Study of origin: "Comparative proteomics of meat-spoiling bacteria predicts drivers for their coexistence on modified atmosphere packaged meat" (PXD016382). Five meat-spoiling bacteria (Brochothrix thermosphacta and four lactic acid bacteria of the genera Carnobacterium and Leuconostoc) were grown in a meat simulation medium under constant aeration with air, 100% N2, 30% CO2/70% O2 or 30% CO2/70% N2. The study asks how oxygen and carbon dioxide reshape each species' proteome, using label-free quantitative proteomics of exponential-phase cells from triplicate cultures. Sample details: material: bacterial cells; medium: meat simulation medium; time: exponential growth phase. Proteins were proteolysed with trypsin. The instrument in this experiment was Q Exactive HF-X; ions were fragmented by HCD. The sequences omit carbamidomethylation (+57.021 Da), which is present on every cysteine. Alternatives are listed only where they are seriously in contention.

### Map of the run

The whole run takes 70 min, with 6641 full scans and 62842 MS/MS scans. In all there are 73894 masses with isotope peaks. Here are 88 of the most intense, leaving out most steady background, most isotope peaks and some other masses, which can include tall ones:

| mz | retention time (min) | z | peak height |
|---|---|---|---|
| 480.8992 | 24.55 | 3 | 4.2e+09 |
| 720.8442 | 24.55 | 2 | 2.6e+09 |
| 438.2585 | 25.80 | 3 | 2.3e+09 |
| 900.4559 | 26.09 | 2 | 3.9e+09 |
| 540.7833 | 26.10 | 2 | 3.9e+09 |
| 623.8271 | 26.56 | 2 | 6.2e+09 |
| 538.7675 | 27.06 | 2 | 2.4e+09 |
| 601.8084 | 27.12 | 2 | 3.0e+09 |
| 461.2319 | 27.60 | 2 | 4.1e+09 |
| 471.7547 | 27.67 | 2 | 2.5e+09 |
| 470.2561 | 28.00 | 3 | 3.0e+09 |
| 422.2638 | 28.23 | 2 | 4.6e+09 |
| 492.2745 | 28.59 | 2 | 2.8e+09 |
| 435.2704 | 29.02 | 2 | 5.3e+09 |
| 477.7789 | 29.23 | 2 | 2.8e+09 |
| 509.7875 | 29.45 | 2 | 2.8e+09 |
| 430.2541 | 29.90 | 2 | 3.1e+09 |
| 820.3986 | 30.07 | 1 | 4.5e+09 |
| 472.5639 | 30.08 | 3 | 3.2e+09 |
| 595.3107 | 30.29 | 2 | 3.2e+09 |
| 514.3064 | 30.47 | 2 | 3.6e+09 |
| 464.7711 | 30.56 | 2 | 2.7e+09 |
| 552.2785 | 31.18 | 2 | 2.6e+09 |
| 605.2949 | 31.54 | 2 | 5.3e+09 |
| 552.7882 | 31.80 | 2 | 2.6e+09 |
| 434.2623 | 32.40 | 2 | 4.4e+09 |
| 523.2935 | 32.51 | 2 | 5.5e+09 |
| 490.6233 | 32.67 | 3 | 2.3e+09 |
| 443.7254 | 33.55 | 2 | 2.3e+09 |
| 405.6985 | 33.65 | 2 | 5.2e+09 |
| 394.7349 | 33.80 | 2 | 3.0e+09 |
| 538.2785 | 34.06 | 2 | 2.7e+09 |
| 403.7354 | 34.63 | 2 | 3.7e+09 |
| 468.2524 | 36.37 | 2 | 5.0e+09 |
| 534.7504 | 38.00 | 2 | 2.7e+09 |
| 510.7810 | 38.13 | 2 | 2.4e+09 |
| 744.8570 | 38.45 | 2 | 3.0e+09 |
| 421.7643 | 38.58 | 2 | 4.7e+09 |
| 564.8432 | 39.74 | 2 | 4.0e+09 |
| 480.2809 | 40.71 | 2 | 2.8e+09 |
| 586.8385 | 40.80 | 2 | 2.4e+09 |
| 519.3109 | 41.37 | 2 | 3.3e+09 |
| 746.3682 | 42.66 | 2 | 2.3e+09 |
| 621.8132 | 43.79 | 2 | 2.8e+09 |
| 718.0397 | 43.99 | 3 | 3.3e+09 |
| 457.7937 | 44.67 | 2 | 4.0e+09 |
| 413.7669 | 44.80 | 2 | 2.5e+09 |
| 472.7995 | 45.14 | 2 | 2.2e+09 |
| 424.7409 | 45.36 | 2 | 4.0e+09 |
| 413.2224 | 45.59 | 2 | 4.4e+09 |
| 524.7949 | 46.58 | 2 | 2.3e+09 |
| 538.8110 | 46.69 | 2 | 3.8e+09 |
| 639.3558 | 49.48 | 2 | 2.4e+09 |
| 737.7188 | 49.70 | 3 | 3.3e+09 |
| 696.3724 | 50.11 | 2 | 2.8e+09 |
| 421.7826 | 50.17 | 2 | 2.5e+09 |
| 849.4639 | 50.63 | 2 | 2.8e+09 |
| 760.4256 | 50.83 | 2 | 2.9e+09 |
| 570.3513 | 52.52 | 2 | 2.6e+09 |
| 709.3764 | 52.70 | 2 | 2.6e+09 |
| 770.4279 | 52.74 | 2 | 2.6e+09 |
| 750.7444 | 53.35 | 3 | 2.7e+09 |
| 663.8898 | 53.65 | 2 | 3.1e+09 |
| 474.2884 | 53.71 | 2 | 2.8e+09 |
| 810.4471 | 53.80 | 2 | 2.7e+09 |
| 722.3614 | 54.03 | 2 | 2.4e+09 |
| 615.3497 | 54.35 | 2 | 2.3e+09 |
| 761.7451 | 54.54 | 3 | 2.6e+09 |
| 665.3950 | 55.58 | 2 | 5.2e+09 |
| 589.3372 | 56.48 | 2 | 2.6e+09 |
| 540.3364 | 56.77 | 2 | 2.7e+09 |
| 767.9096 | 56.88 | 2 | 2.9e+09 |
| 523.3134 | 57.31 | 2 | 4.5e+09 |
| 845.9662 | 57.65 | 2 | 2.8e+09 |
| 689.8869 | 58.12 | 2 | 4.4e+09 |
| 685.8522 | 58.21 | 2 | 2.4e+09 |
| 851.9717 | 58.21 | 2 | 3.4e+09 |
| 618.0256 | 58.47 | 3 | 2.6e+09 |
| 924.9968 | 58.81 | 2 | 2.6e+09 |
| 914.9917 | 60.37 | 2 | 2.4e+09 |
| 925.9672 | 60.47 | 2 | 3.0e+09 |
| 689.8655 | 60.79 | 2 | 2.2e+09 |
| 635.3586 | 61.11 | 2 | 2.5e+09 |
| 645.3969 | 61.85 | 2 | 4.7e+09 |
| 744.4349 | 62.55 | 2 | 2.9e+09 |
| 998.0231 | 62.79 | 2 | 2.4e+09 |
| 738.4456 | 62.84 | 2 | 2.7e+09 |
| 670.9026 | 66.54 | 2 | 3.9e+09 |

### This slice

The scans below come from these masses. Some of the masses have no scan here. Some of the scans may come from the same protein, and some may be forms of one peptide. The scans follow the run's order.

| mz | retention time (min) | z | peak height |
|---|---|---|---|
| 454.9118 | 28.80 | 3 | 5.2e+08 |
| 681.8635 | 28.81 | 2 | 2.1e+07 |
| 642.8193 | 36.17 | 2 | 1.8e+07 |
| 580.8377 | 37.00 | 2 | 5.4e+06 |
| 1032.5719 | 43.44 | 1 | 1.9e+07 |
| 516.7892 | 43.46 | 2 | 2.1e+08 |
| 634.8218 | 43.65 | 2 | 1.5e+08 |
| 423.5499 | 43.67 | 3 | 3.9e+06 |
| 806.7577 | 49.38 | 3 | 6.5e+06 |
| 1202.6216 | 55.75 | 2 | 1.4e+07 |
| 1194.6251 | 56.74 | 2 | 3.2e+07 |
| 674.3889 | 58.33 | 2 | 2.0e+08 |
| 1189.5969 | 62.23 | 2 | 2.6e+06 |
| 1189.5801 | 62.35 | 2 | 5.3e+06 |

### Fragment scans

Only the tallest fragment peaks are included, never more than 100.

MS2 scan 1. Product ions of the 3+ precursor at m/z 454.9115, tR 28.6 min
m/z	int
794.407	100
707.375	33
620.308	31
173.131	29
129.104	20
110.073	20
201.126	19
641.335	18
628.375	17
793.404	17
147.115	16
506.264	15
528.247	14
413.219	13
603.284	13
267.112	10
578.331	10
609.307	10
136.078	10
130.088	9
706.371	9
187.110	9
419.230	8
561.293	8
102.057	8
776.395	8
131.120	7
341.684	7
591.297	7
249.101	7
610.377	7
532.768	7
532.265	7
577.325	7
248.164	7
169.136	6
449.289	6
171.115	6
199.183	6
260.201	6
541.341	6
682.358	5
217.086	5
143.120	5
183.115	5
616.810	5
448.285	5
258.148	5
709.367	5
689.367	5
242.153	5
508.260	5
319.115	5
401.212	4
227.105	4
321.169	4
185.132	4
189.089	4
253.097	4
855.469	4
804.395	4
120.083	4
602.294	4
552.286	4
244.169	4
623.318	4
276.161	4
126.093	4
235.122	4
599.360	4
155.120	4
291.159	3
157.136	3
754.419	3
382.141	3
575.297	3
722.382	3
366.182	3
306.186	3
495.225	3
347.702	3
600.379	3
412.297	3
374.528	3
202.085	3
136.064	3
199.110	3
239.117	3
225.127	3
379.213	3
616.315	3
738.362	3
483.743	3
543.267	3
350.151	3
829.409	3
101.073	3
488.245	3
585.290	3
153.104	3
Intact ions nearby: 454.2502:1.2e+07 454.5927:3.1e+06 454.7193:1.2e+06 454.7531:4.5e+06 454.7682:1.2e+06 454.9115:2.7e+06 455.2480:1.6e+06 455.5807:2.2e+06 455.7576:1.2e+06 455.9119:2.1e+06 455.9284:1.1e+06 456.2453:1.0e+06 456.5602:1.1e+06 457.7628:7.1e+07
Fragment ions: y1 +K (147.115); y2 +E (276.161); y3 +H (413.219); y4 +D (528.247); y5 +L (641.335); y5++ (321.169); y6 +I (754.419); y7 +T (855.469); y9++ +HE (561.293); y9+++ (374.528); b2 +LQ (242.153); b3 +H (379.213); b4 +E (508.260); b5 +T (609.307); y1-H2O (129.104); y1-NH3 (130.088); y2-H2O (258.148); y5-H2O (623.318); y7-H2O++ (419.230); y9-H2O++ (552.286); y10-H2O++ (616.315); y10-NH3++ (616.810); b2-NH3 (225.127); b5-H2O (591.297); LDH internal (366.182); DHE internal (382.141); LDHE internal (495.225); imm(Q) (101.073); imm(E) (102.057); imm(H) (110.073)
Proposed peptides:
- LQHETILDHEK - 0.99
Apparently also in the isolation window: ISEESTLK, charge 2, m/z 453.75; its peaks: b2 (201.126); y2 (260.201); y4 (448.285); y5 (577.325); y6 (706.371); y7 (793.404)

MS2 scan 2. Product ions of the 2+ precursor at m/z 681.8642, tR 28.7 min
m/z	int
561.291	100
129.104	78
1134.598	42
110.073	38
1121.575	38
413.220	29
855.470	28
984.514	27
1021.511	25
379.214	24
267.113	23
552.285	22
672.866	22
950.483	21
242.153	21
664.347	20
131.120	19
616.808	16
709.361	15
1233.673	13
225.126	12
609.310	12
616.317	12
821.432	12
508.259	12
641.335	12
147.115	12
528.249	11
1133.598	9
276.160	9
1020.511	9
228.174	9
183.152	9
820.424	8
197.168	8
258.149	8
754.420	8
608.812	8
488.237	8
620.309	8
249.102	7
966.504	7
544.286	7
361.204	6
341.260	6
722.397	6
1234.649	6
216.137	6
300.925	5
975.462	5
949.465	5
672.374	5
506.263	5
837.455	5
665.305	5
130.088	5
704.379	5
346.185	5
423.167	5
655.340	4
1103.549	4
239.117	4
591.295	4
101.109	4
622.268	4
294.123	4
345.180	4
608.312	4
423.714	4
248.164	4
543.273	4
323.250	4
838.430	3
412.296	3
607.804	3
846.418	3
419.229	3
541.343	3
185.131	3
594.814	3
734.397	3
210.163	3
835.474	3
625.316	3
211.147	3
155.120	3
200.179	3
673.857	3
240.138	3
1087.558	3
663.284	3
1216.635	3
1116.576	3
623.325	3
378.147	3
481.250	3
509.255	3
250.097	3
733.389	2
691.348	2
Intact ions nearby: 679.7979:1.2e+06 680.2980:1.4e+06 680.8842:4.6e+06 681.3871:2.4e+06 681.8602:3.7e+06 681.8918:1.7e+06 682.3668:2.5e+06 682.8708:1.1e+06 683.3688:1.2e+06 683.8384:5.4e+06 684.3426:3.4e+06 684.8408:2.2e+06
The same neutral mass as scan 1, at another charge and at about the same time. The peaks in common include that scan's y1, y2, y3, y4, y5, y6, y7 and y9++.
Fragment ions: y1 +K (147.115); y2 +E (276.160); y3 +H (413.220); y4 +D (528.249); y5 +L (641.335); y6 +I (754.420); y7 +T (855.470); y8 +E (984.514); y9 +H (1121.575); y9++ (561.291); y10++ +Q (625.316); b2 +LQ (242.153); b3 +H (379.214); b4 +E (508.259); b5 +T (609.310); b6 +I (722.397); b7 +L (835.474); b9 +DH (1087.558); b9++ (544.286); b10++ +E (608.812); y1-H2O (129.104); y1-NH3 (130.088); y2-H2O (258.149); y5-H2O (623.325); y7-H2O (837.455); y7-H2O++ (419.229); y8-H2O (966.504); y9-H2O++ (552.285); y10-H2O++ (616.317); y10-NH3++ (616.808); b2-NH3 (225.126); b3-H2O (361.204); b5-H2O (591.295); b6-H2O (704.379); HE-CO internal (239.117); HE-H2O internal (249.102); HE internal (267.113); HETI internal (481.250); imm(K) (101.109); imm(H) (110.073)
Proposed peptides:
- LQHETILDHEK - 0.99
Apparently also in the isolation window: KVLAESINSGNTK, charge 2, m/z 680.88; its peaks: b2 (228.174); y2 (248.164); b3 (341.260); b4 (412.296); y5 (506.263); b5 (541.343); y6 (620.309); y8 (820.424); y10 (1020.511); y11 (1133.598)

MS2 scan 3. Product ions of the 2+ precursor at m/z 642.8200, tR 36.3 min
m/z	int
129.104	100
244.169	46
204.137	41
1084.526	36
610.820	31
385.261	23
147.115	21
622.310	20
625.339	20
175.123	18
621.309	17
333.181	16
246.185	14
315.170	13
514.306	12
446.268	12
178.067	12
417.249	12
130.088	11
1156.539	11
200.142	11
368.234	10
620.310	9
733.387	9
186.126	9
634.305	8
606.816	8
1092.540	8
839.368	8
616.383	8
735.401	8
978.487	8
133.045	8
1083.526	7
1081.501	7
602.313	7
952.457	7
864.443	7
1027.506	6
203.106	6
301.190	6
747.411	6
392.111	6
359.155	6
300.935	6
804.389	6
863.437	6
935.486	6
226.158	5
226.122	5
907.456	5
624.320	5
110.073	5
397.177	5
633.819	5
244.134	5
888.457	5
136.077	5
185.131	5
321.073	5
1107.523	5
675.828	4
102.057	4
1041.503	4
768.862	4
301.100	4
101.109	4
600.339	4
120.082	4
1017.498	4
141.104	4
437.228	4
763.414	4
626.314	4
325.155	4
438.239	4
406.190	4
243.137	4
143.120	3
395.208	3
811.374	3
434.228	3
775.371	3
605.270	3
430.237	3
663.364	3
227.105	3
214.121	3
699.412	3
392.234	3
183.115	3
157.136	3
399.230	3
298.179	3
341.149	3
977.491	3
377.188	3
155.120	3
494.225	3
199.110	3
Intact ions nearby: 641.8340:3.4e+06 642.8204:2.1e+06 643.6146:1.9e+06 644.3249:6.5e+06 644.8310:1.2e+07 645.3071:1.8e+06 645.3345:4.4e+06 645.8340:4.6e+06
Fragment ions: y1 +K (147.115); y2 +G (204.137); y3 +E (333.181); y4 +I (446.268); y6 +GI (616.383); y7 +M(+15.99) (763.414); y9 +DY (1041.503); y10 +D (1156.539); b2 +KD (244.134); b3 +D (359.155); b7 (839.368); b8 +I (952.457); b9 +E (1081.501); y1-H2O (129.104); y1-NH3 (130.088); y2-H2O (186.126); y3-H2O (315.170); y7-CH4SO (699.412); y10-CH4SO (1092.540); b2-H2O (226.122); b2-NH3 (227.105); b3-H2O (341.149); b7-CH4SO (775.371); b8-CH4SO (888.457); b9-CH4SO (1017.498); a1 (101.109); a7 (811.374); parent-CH4SO++ (610.820); parent-H2O++ (633.819); parent-NH3++ (634.305); imm(E) (102.057); imm(Y) (136.077)
Proposed peptides:
- KDDYM(+15.99)GIIEGK - 0.99
Apparently also in the isolation window: CCAADDKEACFAVEGPK, charge 3, m/z 643.28; its peaks: y2 (244.169); y3 (301.190); b2 (321.073); b3 (392.111); y4 (430.237); y6 (600.339); y7 (747.411); y9 (978.487); y10 (1107.523)

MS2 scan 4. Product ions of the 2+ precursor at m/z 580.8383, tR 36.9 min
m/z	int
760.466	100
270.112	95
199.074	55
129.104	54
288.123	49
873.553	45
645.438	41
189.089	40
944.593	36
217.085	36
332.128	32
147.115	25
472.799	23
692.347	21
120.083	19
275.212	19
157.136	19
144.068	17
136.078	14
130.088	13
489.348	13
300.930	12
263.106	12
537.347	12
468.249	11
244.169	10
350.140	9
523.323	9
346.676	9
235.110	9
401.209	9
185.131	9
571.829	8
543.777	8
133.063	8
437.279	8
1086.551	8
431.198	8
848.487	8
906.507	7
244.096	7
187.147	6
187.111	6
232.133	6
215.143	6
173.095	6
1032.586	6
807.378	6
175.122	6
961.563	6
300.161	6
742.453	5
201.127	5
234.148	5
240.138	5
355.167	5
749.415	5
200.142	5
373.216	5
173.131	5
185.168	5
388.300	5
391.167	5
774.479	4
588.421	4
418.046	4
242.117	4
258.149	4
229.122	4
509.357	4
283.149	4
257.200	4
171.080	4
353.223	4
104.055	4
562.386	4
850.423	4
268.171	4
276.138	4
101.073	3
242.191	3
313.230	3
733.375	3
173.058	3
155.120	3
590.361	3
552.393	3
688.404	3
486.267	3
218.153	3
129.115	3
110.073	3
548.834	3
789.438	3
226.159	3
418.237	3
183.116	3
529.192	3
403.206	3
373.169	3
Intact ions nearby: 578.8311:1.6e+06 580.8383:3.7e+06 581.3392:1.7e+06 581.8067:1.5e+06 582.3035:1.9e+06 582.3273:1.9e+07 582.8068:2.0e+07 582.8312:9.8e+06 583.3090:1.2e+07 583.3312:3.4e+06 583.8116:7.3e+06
Fragment ions: y1 +K (147.115); y2 +K (275.212); y3 +I (388.300); y4 +T (489.348); y5 +V (588.421); y6 +G (645.438); y7 +D (760.466); y8 +I (873.553); y8++ (437.279); y9 +A (944.593); y9++ (472.799); y10++ +T (523.323); b2 +DT (217.085); b3 +A (288.123); b4 +I (401.209); y1-H2O (129.104); y1-NH3 (130.088); y2-H2O (257.200); y7-H2O (742.453); b2-H2O (199.074); b3-H2O (270.112); a2 (189.089); a4 (373.216); parent-H2O++ (571.829); AI-CO internal (157.136); DG internal (173.058); TA internal (173.095); VT-CO internal (173.131); VT-H2O internal (183.116); AI internal (185.131); TI-CO internal (187.147); VT internal (201.127); TI internal (215.143); ID internal (229.122); GVT-H2O internal (240.138); IK internal (242.191); GVT internal (258.149); AID internal (300.161)
Proposed peptides:
- DTAIDGVTIKK - 0.99

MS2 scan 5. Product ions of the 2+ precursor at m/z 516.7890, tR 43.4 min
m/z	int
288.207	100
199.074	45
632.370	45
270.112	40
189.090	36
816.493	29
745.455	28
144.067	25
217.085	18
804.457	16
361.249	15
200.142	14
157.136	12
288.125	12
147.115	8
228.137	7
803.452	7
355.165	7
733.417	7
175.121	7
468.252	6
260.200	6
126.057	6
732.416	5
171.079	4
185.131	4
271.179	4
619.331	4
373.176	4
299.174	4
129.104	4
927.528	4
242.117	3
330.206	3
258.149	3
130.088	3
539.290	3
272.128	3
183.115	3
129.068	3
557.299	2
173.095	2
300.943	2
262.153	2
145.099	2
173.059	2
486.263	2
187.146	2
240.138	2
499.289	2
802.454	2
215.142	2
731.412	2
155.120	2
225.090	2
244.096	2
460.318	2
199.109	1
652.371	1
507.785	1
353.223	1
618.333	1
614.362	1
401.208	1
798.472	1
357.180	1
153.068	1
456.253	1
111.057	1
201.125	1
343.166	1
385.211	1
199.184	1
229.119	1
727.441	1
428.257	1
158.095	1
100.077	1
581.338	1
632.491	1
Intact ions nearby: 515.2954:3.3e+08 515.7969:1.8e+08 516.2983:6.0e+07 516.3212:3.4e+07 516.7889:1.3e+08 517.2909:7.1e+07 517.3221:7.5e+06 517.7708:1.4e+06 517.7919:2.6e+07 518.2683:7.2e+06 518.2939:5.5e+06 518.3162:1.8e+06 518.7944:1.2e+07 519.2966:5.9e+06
Against scan 4, this peptide measures about 128.10 Da lighter. Recurring here: scan 4's b2, b3, b4 and y1. Moved by the same mass: that scan's y3 to 260.200 (y2 here), y4 to 361.249 (y3 here), y5 to 460.318 (y4 here), y7 to 632.370 (y6 here), y8 to 745.455 (y7 here).
Fragment ions: y1 +K (147.115); y2 +I (260.200); y3 +T (361.249); y4 +V (460.318); y6 +DG (632.370); y7 +I (745.455); y8 +A (816.493); b2 +DT (217.085); b3 +A (288.125); b4 +I (401.208); y1-H2O (129.104); y1-NH3 (130.088); y6-H2O (614.362); y7-H2O (727.441); b2-H2O (199.074); b3-H2O (270.112); a2 (189.090); parent-H2O++ (507.785); TA-CO internal (145.099); AI-CO internal (157.136); DG internal (173.059); TA internal (173.095); VT-H2O internal (183.115); AI internal (185.131); TI-CO internal (187.146); VT internal (201.125); TI internal (215.142); ID internal (229.119); GVT-H2O internal (240.138); GVT internal (258.149); DGV internal (272.128); AIDG internal (357.180); DGVT internal (373.176); IDGV internal (385.211)
Proposed peptides:
- DTAIDGVTIK - 0.99
Apparently also in the isolation window: NLALNIESR, charge 2, m/z 515.30; its peaks: y1 (175.121); b2 (228.137); y2 (262.153); b3 (299.174); y5 (618.333); y6 (731.412); y7 (802.454)

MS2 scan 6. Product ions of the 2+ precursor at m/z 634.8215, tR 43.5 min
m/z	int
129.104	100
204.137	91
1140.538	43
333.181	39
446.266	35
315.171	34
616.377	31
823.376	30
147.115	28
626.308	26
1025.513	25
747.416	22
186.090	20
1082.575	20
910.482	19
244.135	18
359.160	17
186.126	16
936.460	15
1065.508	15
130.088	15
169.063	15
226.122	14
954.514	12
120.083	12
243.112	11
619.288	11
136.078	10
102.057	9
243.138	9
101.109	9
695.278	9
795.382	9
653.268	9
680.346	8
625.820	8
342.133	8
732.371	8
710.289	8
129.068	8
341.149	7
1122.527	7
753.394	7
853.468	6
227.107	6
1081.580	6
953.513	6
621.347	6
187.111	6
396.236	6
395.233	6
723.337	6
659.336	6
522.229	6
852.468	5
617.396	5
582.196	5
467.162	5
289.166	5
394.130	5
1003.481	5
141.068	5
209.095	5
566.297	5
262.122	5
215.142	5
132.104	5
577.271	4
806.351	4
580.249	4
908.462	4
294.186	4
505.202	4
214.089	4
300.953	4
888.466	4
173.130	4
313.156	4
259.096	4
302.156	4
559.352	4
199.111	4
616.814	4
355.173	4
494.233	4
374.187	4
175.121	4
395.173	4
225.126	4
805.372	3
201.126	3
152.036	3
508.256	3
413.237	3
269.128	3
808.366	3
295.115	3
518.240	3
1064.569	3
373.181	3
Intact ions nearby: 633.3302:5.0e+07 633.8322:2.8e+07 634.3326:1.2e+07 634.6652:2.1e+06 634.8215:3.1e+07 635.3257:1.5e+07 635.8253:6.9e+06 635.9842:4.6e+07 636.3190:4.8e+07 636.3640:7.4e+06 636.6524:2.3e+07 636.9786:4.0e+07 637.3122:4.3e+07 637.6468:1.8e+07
Against scan 3, the neutral mass is about 16.00 Da lighter. Recurring here: scan 3's b2, b3, y1, y2, y3, y4 and y6. Shifted by that mass: that scan's b7 to 823.376, b8 to 936.460, b9 to 1065.508, y7 to 747.416, y9 to 1025.513.
Fragment ions: y1 +K (147.115); y2 +G (204.137); y3 +E (333.181); y4 +I (446.266); y5 +I (559.352); y6 +G (616.377); y7 +M (747.416); y8 +Y (910.482); y9 +D (1025.513); y10 +D (1140.538); b2 +KD (244.135); b3 +D (359.160); b4 +Y (522.229); b5 +M (653.268); b6 +G (710.289); b7 +I (823.376); b8 +I (936.460); b9 +E (1065.508); b10 +G (1122.527); y1-H2O (129.104); y1-NH3 (130.088); y2-H2O (186.126); y2-NH3 (187.111); y3-H2O (315.171); b2-H2O (226.122); b2-NH3 (227.107); b3-H2O (341.149); b3-NH3 (342.133); b4-NH3 (505.202); b7-H2O (805.372); b7-NH3 (806.351); a1 (101.109); a4 (494.233); a7 (795.382); a8 (908.462); parent-H2O++ (625.820); parent-NH3++ (626.308); IE-CO internal (215.142); IE-H2O internal (225.126); IE internal (243.138); YM internal (295.115); MGI internal (302.156); DDY internal (394.130); DYMG internal (467.162); imm(E) (102.057); imm(Y) (136.078)
Proposed peptides:
- KDDYMGIIEGK - 0.99

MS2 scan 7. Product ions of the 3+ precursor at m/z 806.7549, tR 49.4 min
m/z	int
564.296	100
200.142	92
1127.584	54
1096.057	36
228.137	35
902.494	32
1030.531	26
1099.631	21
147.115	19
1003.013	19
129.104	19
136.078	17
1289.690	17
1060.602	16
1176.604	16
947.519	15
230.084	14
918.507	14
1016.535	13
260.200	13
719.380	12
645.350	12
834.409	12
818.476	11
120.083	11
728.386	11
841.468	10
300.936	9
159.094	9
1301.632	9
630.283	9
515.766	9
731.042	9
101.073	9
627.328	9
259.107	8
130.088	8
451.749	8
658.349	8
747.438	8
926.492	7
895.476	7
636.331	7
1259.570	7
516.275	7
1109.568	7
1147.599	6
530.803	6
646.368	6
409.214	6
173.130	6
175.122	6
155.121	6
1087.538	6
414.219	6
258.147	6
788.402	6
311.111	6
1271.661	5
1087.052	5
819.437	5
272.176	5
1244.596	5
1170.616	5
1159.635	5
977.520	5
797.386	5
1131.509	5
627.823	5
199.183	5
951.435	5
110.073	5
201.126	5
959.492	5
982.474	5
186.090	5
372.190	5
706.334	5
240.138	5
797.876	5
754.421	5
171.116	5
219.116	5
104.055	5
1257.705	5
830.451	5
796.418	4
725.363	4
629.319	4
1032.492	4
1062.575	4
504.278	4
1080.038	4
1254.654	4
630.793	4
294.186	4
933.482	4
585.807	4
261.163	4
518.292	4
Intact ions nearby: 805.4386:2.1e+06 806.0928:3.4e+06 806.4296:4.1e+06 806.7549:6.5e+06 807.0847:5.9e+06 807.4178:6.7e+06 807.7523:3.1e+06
Fragment ions: y1 +K (147.115); y2 +L (260.200); y8 (902.494); y8++ (451.749); y9 +N (1016.535); y21++ (1109.568); b2 +SL (201.126); b3 +G (258.147); b6 +AHY (629.319); b7 +V (728.386); b8 +I (841.468); b12 (1170.616); b12++ (585.807); b13 +T (1271.661); b13++ (636.331); y1-H2O (129.104); y1-NH3 (130.088); b3-H2O (240.138); b13-H2O++ (627.328); b13-NH3++ (627.823); a2 (173.130); imm(Q) (101.073); imm(M) (104.055); imm(H) (110.073); imm(Y) (136.078)
Proposed peptides:
- SLGAHYVISGGQTMNPSTEDILK - 0.90

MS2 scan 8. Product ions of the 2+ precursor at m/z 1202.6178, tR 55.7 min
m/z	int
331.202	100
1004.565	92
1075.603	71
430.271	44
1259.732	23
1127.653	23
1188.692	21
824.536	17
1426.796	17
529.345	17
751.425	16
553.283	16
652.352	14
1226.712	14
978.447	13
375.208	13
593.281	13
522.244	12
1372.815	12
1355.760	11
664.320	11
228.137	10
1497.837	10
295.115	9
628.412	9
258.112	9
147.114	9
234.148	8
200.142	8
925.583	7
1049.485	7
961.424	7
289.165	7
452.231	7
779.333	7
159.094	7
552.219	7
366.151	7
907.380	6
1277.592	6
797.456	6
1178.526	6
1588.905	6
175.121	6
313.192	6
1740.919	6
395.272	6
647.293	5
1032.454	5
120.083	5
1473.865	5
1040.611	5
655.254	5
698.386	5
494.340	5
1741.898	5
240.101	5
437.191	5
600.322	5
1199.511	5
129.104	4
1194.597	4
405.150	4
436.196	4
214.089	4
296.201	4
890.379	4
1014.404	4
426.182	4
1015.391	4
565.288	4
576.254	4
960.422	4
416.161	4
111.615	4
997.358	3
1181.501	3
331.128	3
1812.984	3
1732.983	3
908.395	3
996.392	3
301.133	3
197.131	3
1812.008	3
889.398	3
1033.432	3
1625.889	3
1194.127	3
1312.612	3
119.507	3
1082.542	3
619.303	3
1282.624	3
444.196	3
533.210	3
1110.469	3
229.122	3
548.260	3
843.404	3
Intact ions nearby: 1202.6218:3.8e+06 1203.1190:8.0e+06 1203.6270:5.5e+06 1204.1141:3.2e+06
Fragment ions: y1 +K (147.114); y2 +S (234.148); y3 +P (331.202); y4 +V (430.271); y5 +V (529.345); y6 +V (628.412); y8 +PV (824.536); y9 +T (925.583); y10 +D (1040.611); y11 +S (1127.653); y12 +V (1226.712); y13 +E (1355.760); y14 +A (1426.796); y15 +A (1497.837); y16 +Q (1625.889); y17 +D (1740.919); b2 +NI (228.137); b3 +F (375.208); b4 +M(+15.99) (522.244); b5 +A (593.281); b6 +A (664.320); b9 +DQA (978.447); b10 +A (1049.485); b11 +E (1178.526); b12 +V (1277.592); y1-H2O (129.104); y3-H2O (313.192); b5-NH3 (576.254); b6-CH4SO (600.322); b6-NH3 (647.293); b8-CH4SO (843.404); b8-H2O (889.398); b8-NH3 (890.379); b9-NH3 (961.424); b10-NH3 (1032.454); a2 (200.142); a5 (565.288); PV internal (197.131); EV internal (229.122); FM(+15.99) internal (295.115); PVV internal (296.201); FM(+15.99)A internal (366.151); PVVV internal (395.272); M(+15.99)AAD internal (405.150); FM(+15.99)AA internal (437.191); PVVVV internal (494.340); imm(F) (120.083)
Proposed peptides:
- NIFM(+15.99)AADQAAEVSDTPVVVVPSK - 0.90
Apparently also in the isolation window: EQWNDGSNTLAIAPGVVVTYNR, charge 2, m/z 1202.62; its peaks: y1 (175.121); b2 (258.112); y2 (289.165); b3 (444.196); y3 (452.231); y4 (553.283); y5 (652.352); y9 (1004.565); y10 (1075.603); y11 (1188.692); y12 (1259.732); y13 (1372.815); y14 (1473.865)

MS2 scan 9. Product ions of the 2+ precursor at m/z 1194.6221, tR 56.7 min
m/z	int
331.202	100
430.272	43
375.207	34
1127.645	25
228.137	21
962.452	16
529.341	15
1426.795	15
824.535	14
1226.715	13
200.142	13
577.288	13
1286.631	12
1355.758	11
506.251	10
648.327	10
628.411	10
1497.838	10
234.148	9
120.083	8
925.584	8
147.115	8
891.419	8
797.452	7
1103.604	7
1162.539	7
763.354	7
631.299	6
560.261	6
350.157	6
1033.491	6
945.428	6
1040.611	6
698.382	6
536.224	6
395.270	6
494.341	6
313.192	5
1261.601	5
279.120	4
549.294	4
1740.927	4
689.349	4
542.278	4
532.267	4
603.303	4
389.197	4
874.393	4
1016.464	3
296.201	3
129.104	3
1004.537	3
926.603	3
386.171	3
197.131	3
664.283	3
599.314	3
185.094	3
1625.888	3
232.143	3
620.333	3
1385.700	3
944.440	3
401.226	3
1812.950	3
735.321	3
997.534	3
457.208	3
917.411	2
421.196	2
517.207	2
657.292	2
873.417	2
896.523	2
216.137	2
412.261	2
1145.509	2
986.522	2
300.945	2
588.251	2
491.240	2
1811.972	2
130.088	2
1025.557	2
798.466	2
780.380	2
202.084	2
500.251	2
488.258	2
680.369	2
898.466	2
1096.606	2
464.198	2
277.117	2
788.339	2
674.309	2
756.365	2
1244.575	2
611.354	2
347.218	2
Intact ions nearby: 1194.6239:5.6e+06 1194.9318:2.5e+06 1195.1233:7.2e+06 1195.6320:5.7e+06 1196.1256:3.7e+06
Against scan 8, the neutral mass is about 15.99 Da lighter. Shared peaks include scan 8's y10, y11, y12, y13, y14, y15, y16 and y17. Shifted by that mass: that scan's b4 to 506.251, b5 to 577.288, b6 to 648.327, b9 to 962.452, b10 to 1033.491.
Fragment ions: y1 +K (147.115); y2 +S (234.148); y3 +P (331.202); y4 +V (430.272); y5 +V (529.341); y6 +V (628.411); y8 +PV (824.535); y9 +T (925.584); y10 +D (1040.611); y11 +S (1127.645); y12 +V (1226.715); y13 +E (1355.758); y14 +A (1426.795); y15 +A (1497.838); y16 +Q (1625.888); y17 +D (1740.927); y18 +A (1811.972); b2 +NI (228.137); b3 +F (375.207); b4 +M (506.251); b5 +A (577.288); b6 +A (648.327); b7 +D (763.354); b8 +Q (891.419); b9 +A (962.452); b10 +A (1033.491); b11 +E (1162.539); b12 +V (1261.601); y1-H2O (129.104); y1-NH3 (130.088); y2-H2O (216.137); y3-H2O (313.192); y4-H2O (412.261); b5-NH3 (560.261); b6-NH3 (631.299); b8-NH3 (874.393); b9-H2O (944.440); b9-NH3 (945.428); b10-NH3 (1016.464); b11-NH3 (1145.509); b12-NH3 (1244.575); a2 (200.142); a5 (549.294); a6 (620.333); PS internal (185.094); PV internal (197.131); FM internal (279.120); PVV internal (296.201); FMA internal (350.157); AADQ internal (386.171); PVVV internal (395.270); FMAA internal (421.196); PVVVV internal (494.341); imm(F) (120.083)
Proposed peptides:
- NIFMAADQAAEVSDTPVVVVPSK - 0.99

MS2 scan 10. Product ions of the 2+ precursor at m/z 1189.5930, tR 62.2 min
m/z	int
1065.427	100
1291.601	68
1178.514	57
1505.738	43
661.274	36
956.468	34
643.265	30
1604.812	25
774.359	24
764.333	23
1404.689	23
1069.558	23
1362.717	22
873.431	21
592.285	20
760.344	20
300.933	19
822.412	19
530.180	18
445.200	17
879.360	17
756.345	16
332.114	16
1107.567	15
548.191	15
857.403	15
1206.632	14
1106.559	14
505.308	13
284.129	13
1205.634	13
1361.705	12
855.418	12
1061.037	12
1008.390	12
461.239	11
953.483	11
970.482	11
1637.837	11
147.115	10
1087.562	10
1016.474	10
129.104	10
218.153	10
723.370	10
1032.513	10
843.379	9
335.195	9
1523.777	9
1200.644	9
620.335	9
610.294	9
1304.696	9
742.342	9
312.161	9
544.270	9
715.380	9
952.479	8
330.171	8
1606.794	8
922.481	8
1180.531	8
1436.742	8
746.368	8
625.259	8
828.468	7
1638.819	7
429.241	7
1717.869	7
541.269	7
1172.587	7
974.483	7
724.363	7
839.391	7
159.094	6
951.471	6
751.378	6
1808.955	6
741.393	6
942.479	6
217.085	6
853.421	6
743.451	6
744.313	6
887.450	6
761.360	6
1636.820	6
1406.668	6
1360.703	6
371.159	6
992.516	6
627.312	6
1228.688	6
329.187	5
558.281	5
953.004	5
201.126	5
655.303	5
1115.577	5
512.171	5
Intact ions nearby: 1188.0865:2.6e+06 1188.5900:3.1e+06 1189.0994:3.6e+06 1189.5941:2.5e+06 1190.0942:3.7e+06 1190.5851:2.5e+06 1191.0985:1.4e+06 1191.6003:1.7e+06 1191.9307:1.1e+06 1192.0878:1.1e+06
Fragment ions: y1 +K (147.115); y2 +A (218.153); y4 +NE (461.239); y5 +M (592.285); y7 +GD (764.333); y8 +D (879.360); y9 +E (1008.390); y10 +G (1065.427); y11 +L (1178.514); y12 +I (1291.601); y13 +I (1404.689); y14 +T (1505.738); y15 +V (1604.812); y16 +I (1717.869); b2 +IS (201.126); b3 +E (330.171); b4 +D (445.200); b6 +SE (661.274); b7 +I (774.359); b8 +V (873.431); b9 +T (974.483); b10 +I (1087.562); b11 +I (1200.644); y1-H2O (129.104); y3-H2O (329.187); y19-NH3++ (1016.474); b3-H2O (312.161); b6-H2O (643.265); b7-H2O (756.345); b8-H2O (855.418); b9-H2O (956.468); b10-H2O (1069.558); a7 (746.368); SE internal (217.085); SED internal (332.114); SEIV internal (429.241)
Proposed peptides:
- ISEDSEIVTIILGEDGDMNEAK - 0.90

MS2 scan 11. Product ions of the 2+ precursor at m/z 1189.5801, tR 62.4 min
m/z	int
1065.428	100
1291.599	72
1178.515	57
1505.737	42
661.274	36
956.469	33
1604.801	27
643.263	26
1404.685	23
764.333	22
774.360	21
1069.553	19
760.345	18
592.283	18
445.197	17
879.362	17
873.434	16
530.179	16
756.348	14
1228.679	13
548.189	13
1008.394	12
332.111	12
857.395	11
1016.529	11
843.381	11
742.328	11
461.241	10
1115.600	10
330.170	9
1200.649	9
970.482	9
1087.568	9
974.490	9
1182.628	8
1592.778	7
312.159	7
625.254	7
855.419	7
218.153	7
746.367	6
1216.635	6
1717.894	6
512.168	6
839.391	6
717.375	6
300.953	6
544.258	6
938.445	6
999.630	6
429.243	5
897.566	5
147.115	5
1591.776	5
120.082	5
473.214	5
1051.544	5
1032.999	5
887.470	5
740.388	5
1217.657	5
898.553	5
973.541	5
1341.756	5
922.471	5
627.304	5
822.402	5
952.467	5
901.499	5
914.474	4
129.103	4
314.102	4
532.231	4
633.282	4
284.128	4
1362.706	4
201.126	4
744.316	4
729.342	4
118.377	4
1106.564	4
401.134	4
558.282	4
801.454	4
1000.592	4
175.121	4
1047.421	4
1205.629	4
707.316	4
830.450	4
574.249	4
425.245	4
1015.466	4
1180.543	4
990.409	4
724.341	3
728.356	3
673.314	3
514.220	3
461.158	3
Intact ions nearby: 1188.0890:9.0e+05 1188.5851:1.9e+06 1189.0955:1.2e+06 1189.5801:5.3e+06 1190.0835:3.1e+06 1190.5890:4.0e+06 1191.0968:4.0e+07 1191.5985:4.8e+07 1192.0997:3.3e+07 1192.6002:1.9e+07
The same precursor as scan 10 and at about the same time. Recurring here: that scan's y8, y10, y11, y12, y13, y14, y15 and y16.
Fragment ions: y1 +K (147.115); y2 +A (218.153); y4 +NE (461.241); y5 +M (592.283); y6 +D (707.316); y7 +G (764.333); y8 +D (879.362); y10 +GE (1065.428); y11 +L (1178.515); y12 +I (1291.599); y13 +I (1404.685); y14 +T (1505.737); y15 +V (1604.801); y16 +I (1717.894); b2 +IS (201.126); b3 +E (330.170); b4 +D (445.197); b5 +S (532.231); b6 +E (661.274); b7 +I (774.360); b8 +V (873.434); b10 +TI (1087.568); b11 +I (1200.649); y1-H2O (129.103); y10-H2O (1047.421); b3-H2O (312.159); b5-H2O (514.220); b6-H2O (643.263); b7-H2O (756.348); b8-H2O (855.419); b9-H2O (956.469); b10-H2O (1069.553); a6 (633.282); a7 (746.367); SED-H2O internal (314.102); SED internal (332.111); EDSE internal (461.158)
Proposed peptides:
- ISEDSEIVTIILGEDGDMNEAK - 0.99

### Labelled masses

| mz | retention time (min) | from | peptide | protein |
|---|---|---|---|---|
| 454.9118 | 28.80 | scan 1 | LQHETILDHEK | DAK2 domain-containing protein (A0AAW9K3M9) |
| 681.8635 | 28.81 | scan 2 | LQHETILDHEK | DAK2 domain-containing protein (A0AAW9K3M9) |
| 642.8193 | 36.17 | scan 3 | KDDYM(+15.99)GIIEGK | DAK2 domain-containing protein (A0AAW9K3M9) |
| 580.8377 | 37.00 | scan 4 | DTAIDGVTIKK | DAK2 domain-containing protein (A0AAW9K3M9) |
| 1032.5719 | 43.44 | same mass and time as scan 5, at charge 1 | DTAIDGVTIK | DAK2 domain-containing protein (A0AAW9K3M9) |
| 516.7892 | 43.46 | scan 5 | DTAIDGVTIK | DAK2 domain-containing protein (A0AAW9K3M9) |
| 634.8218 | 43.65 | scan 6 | KDDYMGIIEGK | DAK2 domain-containing protein (A0AAW9K3M9) |
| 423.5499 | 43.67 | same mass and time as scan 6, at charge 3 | KDDYMGIIEGK | DAK2 domain-containing protein (A0AAW9K3M9) |
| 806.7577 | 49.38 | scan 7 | SLGAHYVISGGQTMNPSTEDILK | DAK2 domain-containing protein (A0AAW9K3M9) |
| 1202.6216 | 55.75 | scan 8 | NIFM(+15.99)AADQAAEVSDTPVVVVPSK | DAK2 domain-containing protein (A0AAW9K3M9) |
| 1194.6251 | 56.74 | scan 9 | NIFMAADQAAEVSDTPVVVVPSK | DAK2 domain-containing protein (A0AAW9K3M9) |
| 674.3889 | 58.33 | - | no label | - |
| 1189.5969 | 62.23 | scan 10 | ISEDSEIVTIILGEDGDMNEAK | DAK2 domain-containing protein (A0AAW9K3M9) |
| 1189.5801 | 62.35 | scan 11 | ISEDSEIVTIILGEDGDMNEAK | DAK2 domain-containing protein (A0AAW9K3M9) |

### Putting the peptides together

- Scans 1, 2, 3, 4, 5, 6, 7, 8, 9, 10 and 11: 7 peptides of DAK2 domain-containing protein (RAK27_17205, A0AAW9K3M9). These scans cover residues 320-330, 357-379, 397-419, 462-482 and 502-523 of its 555 residues.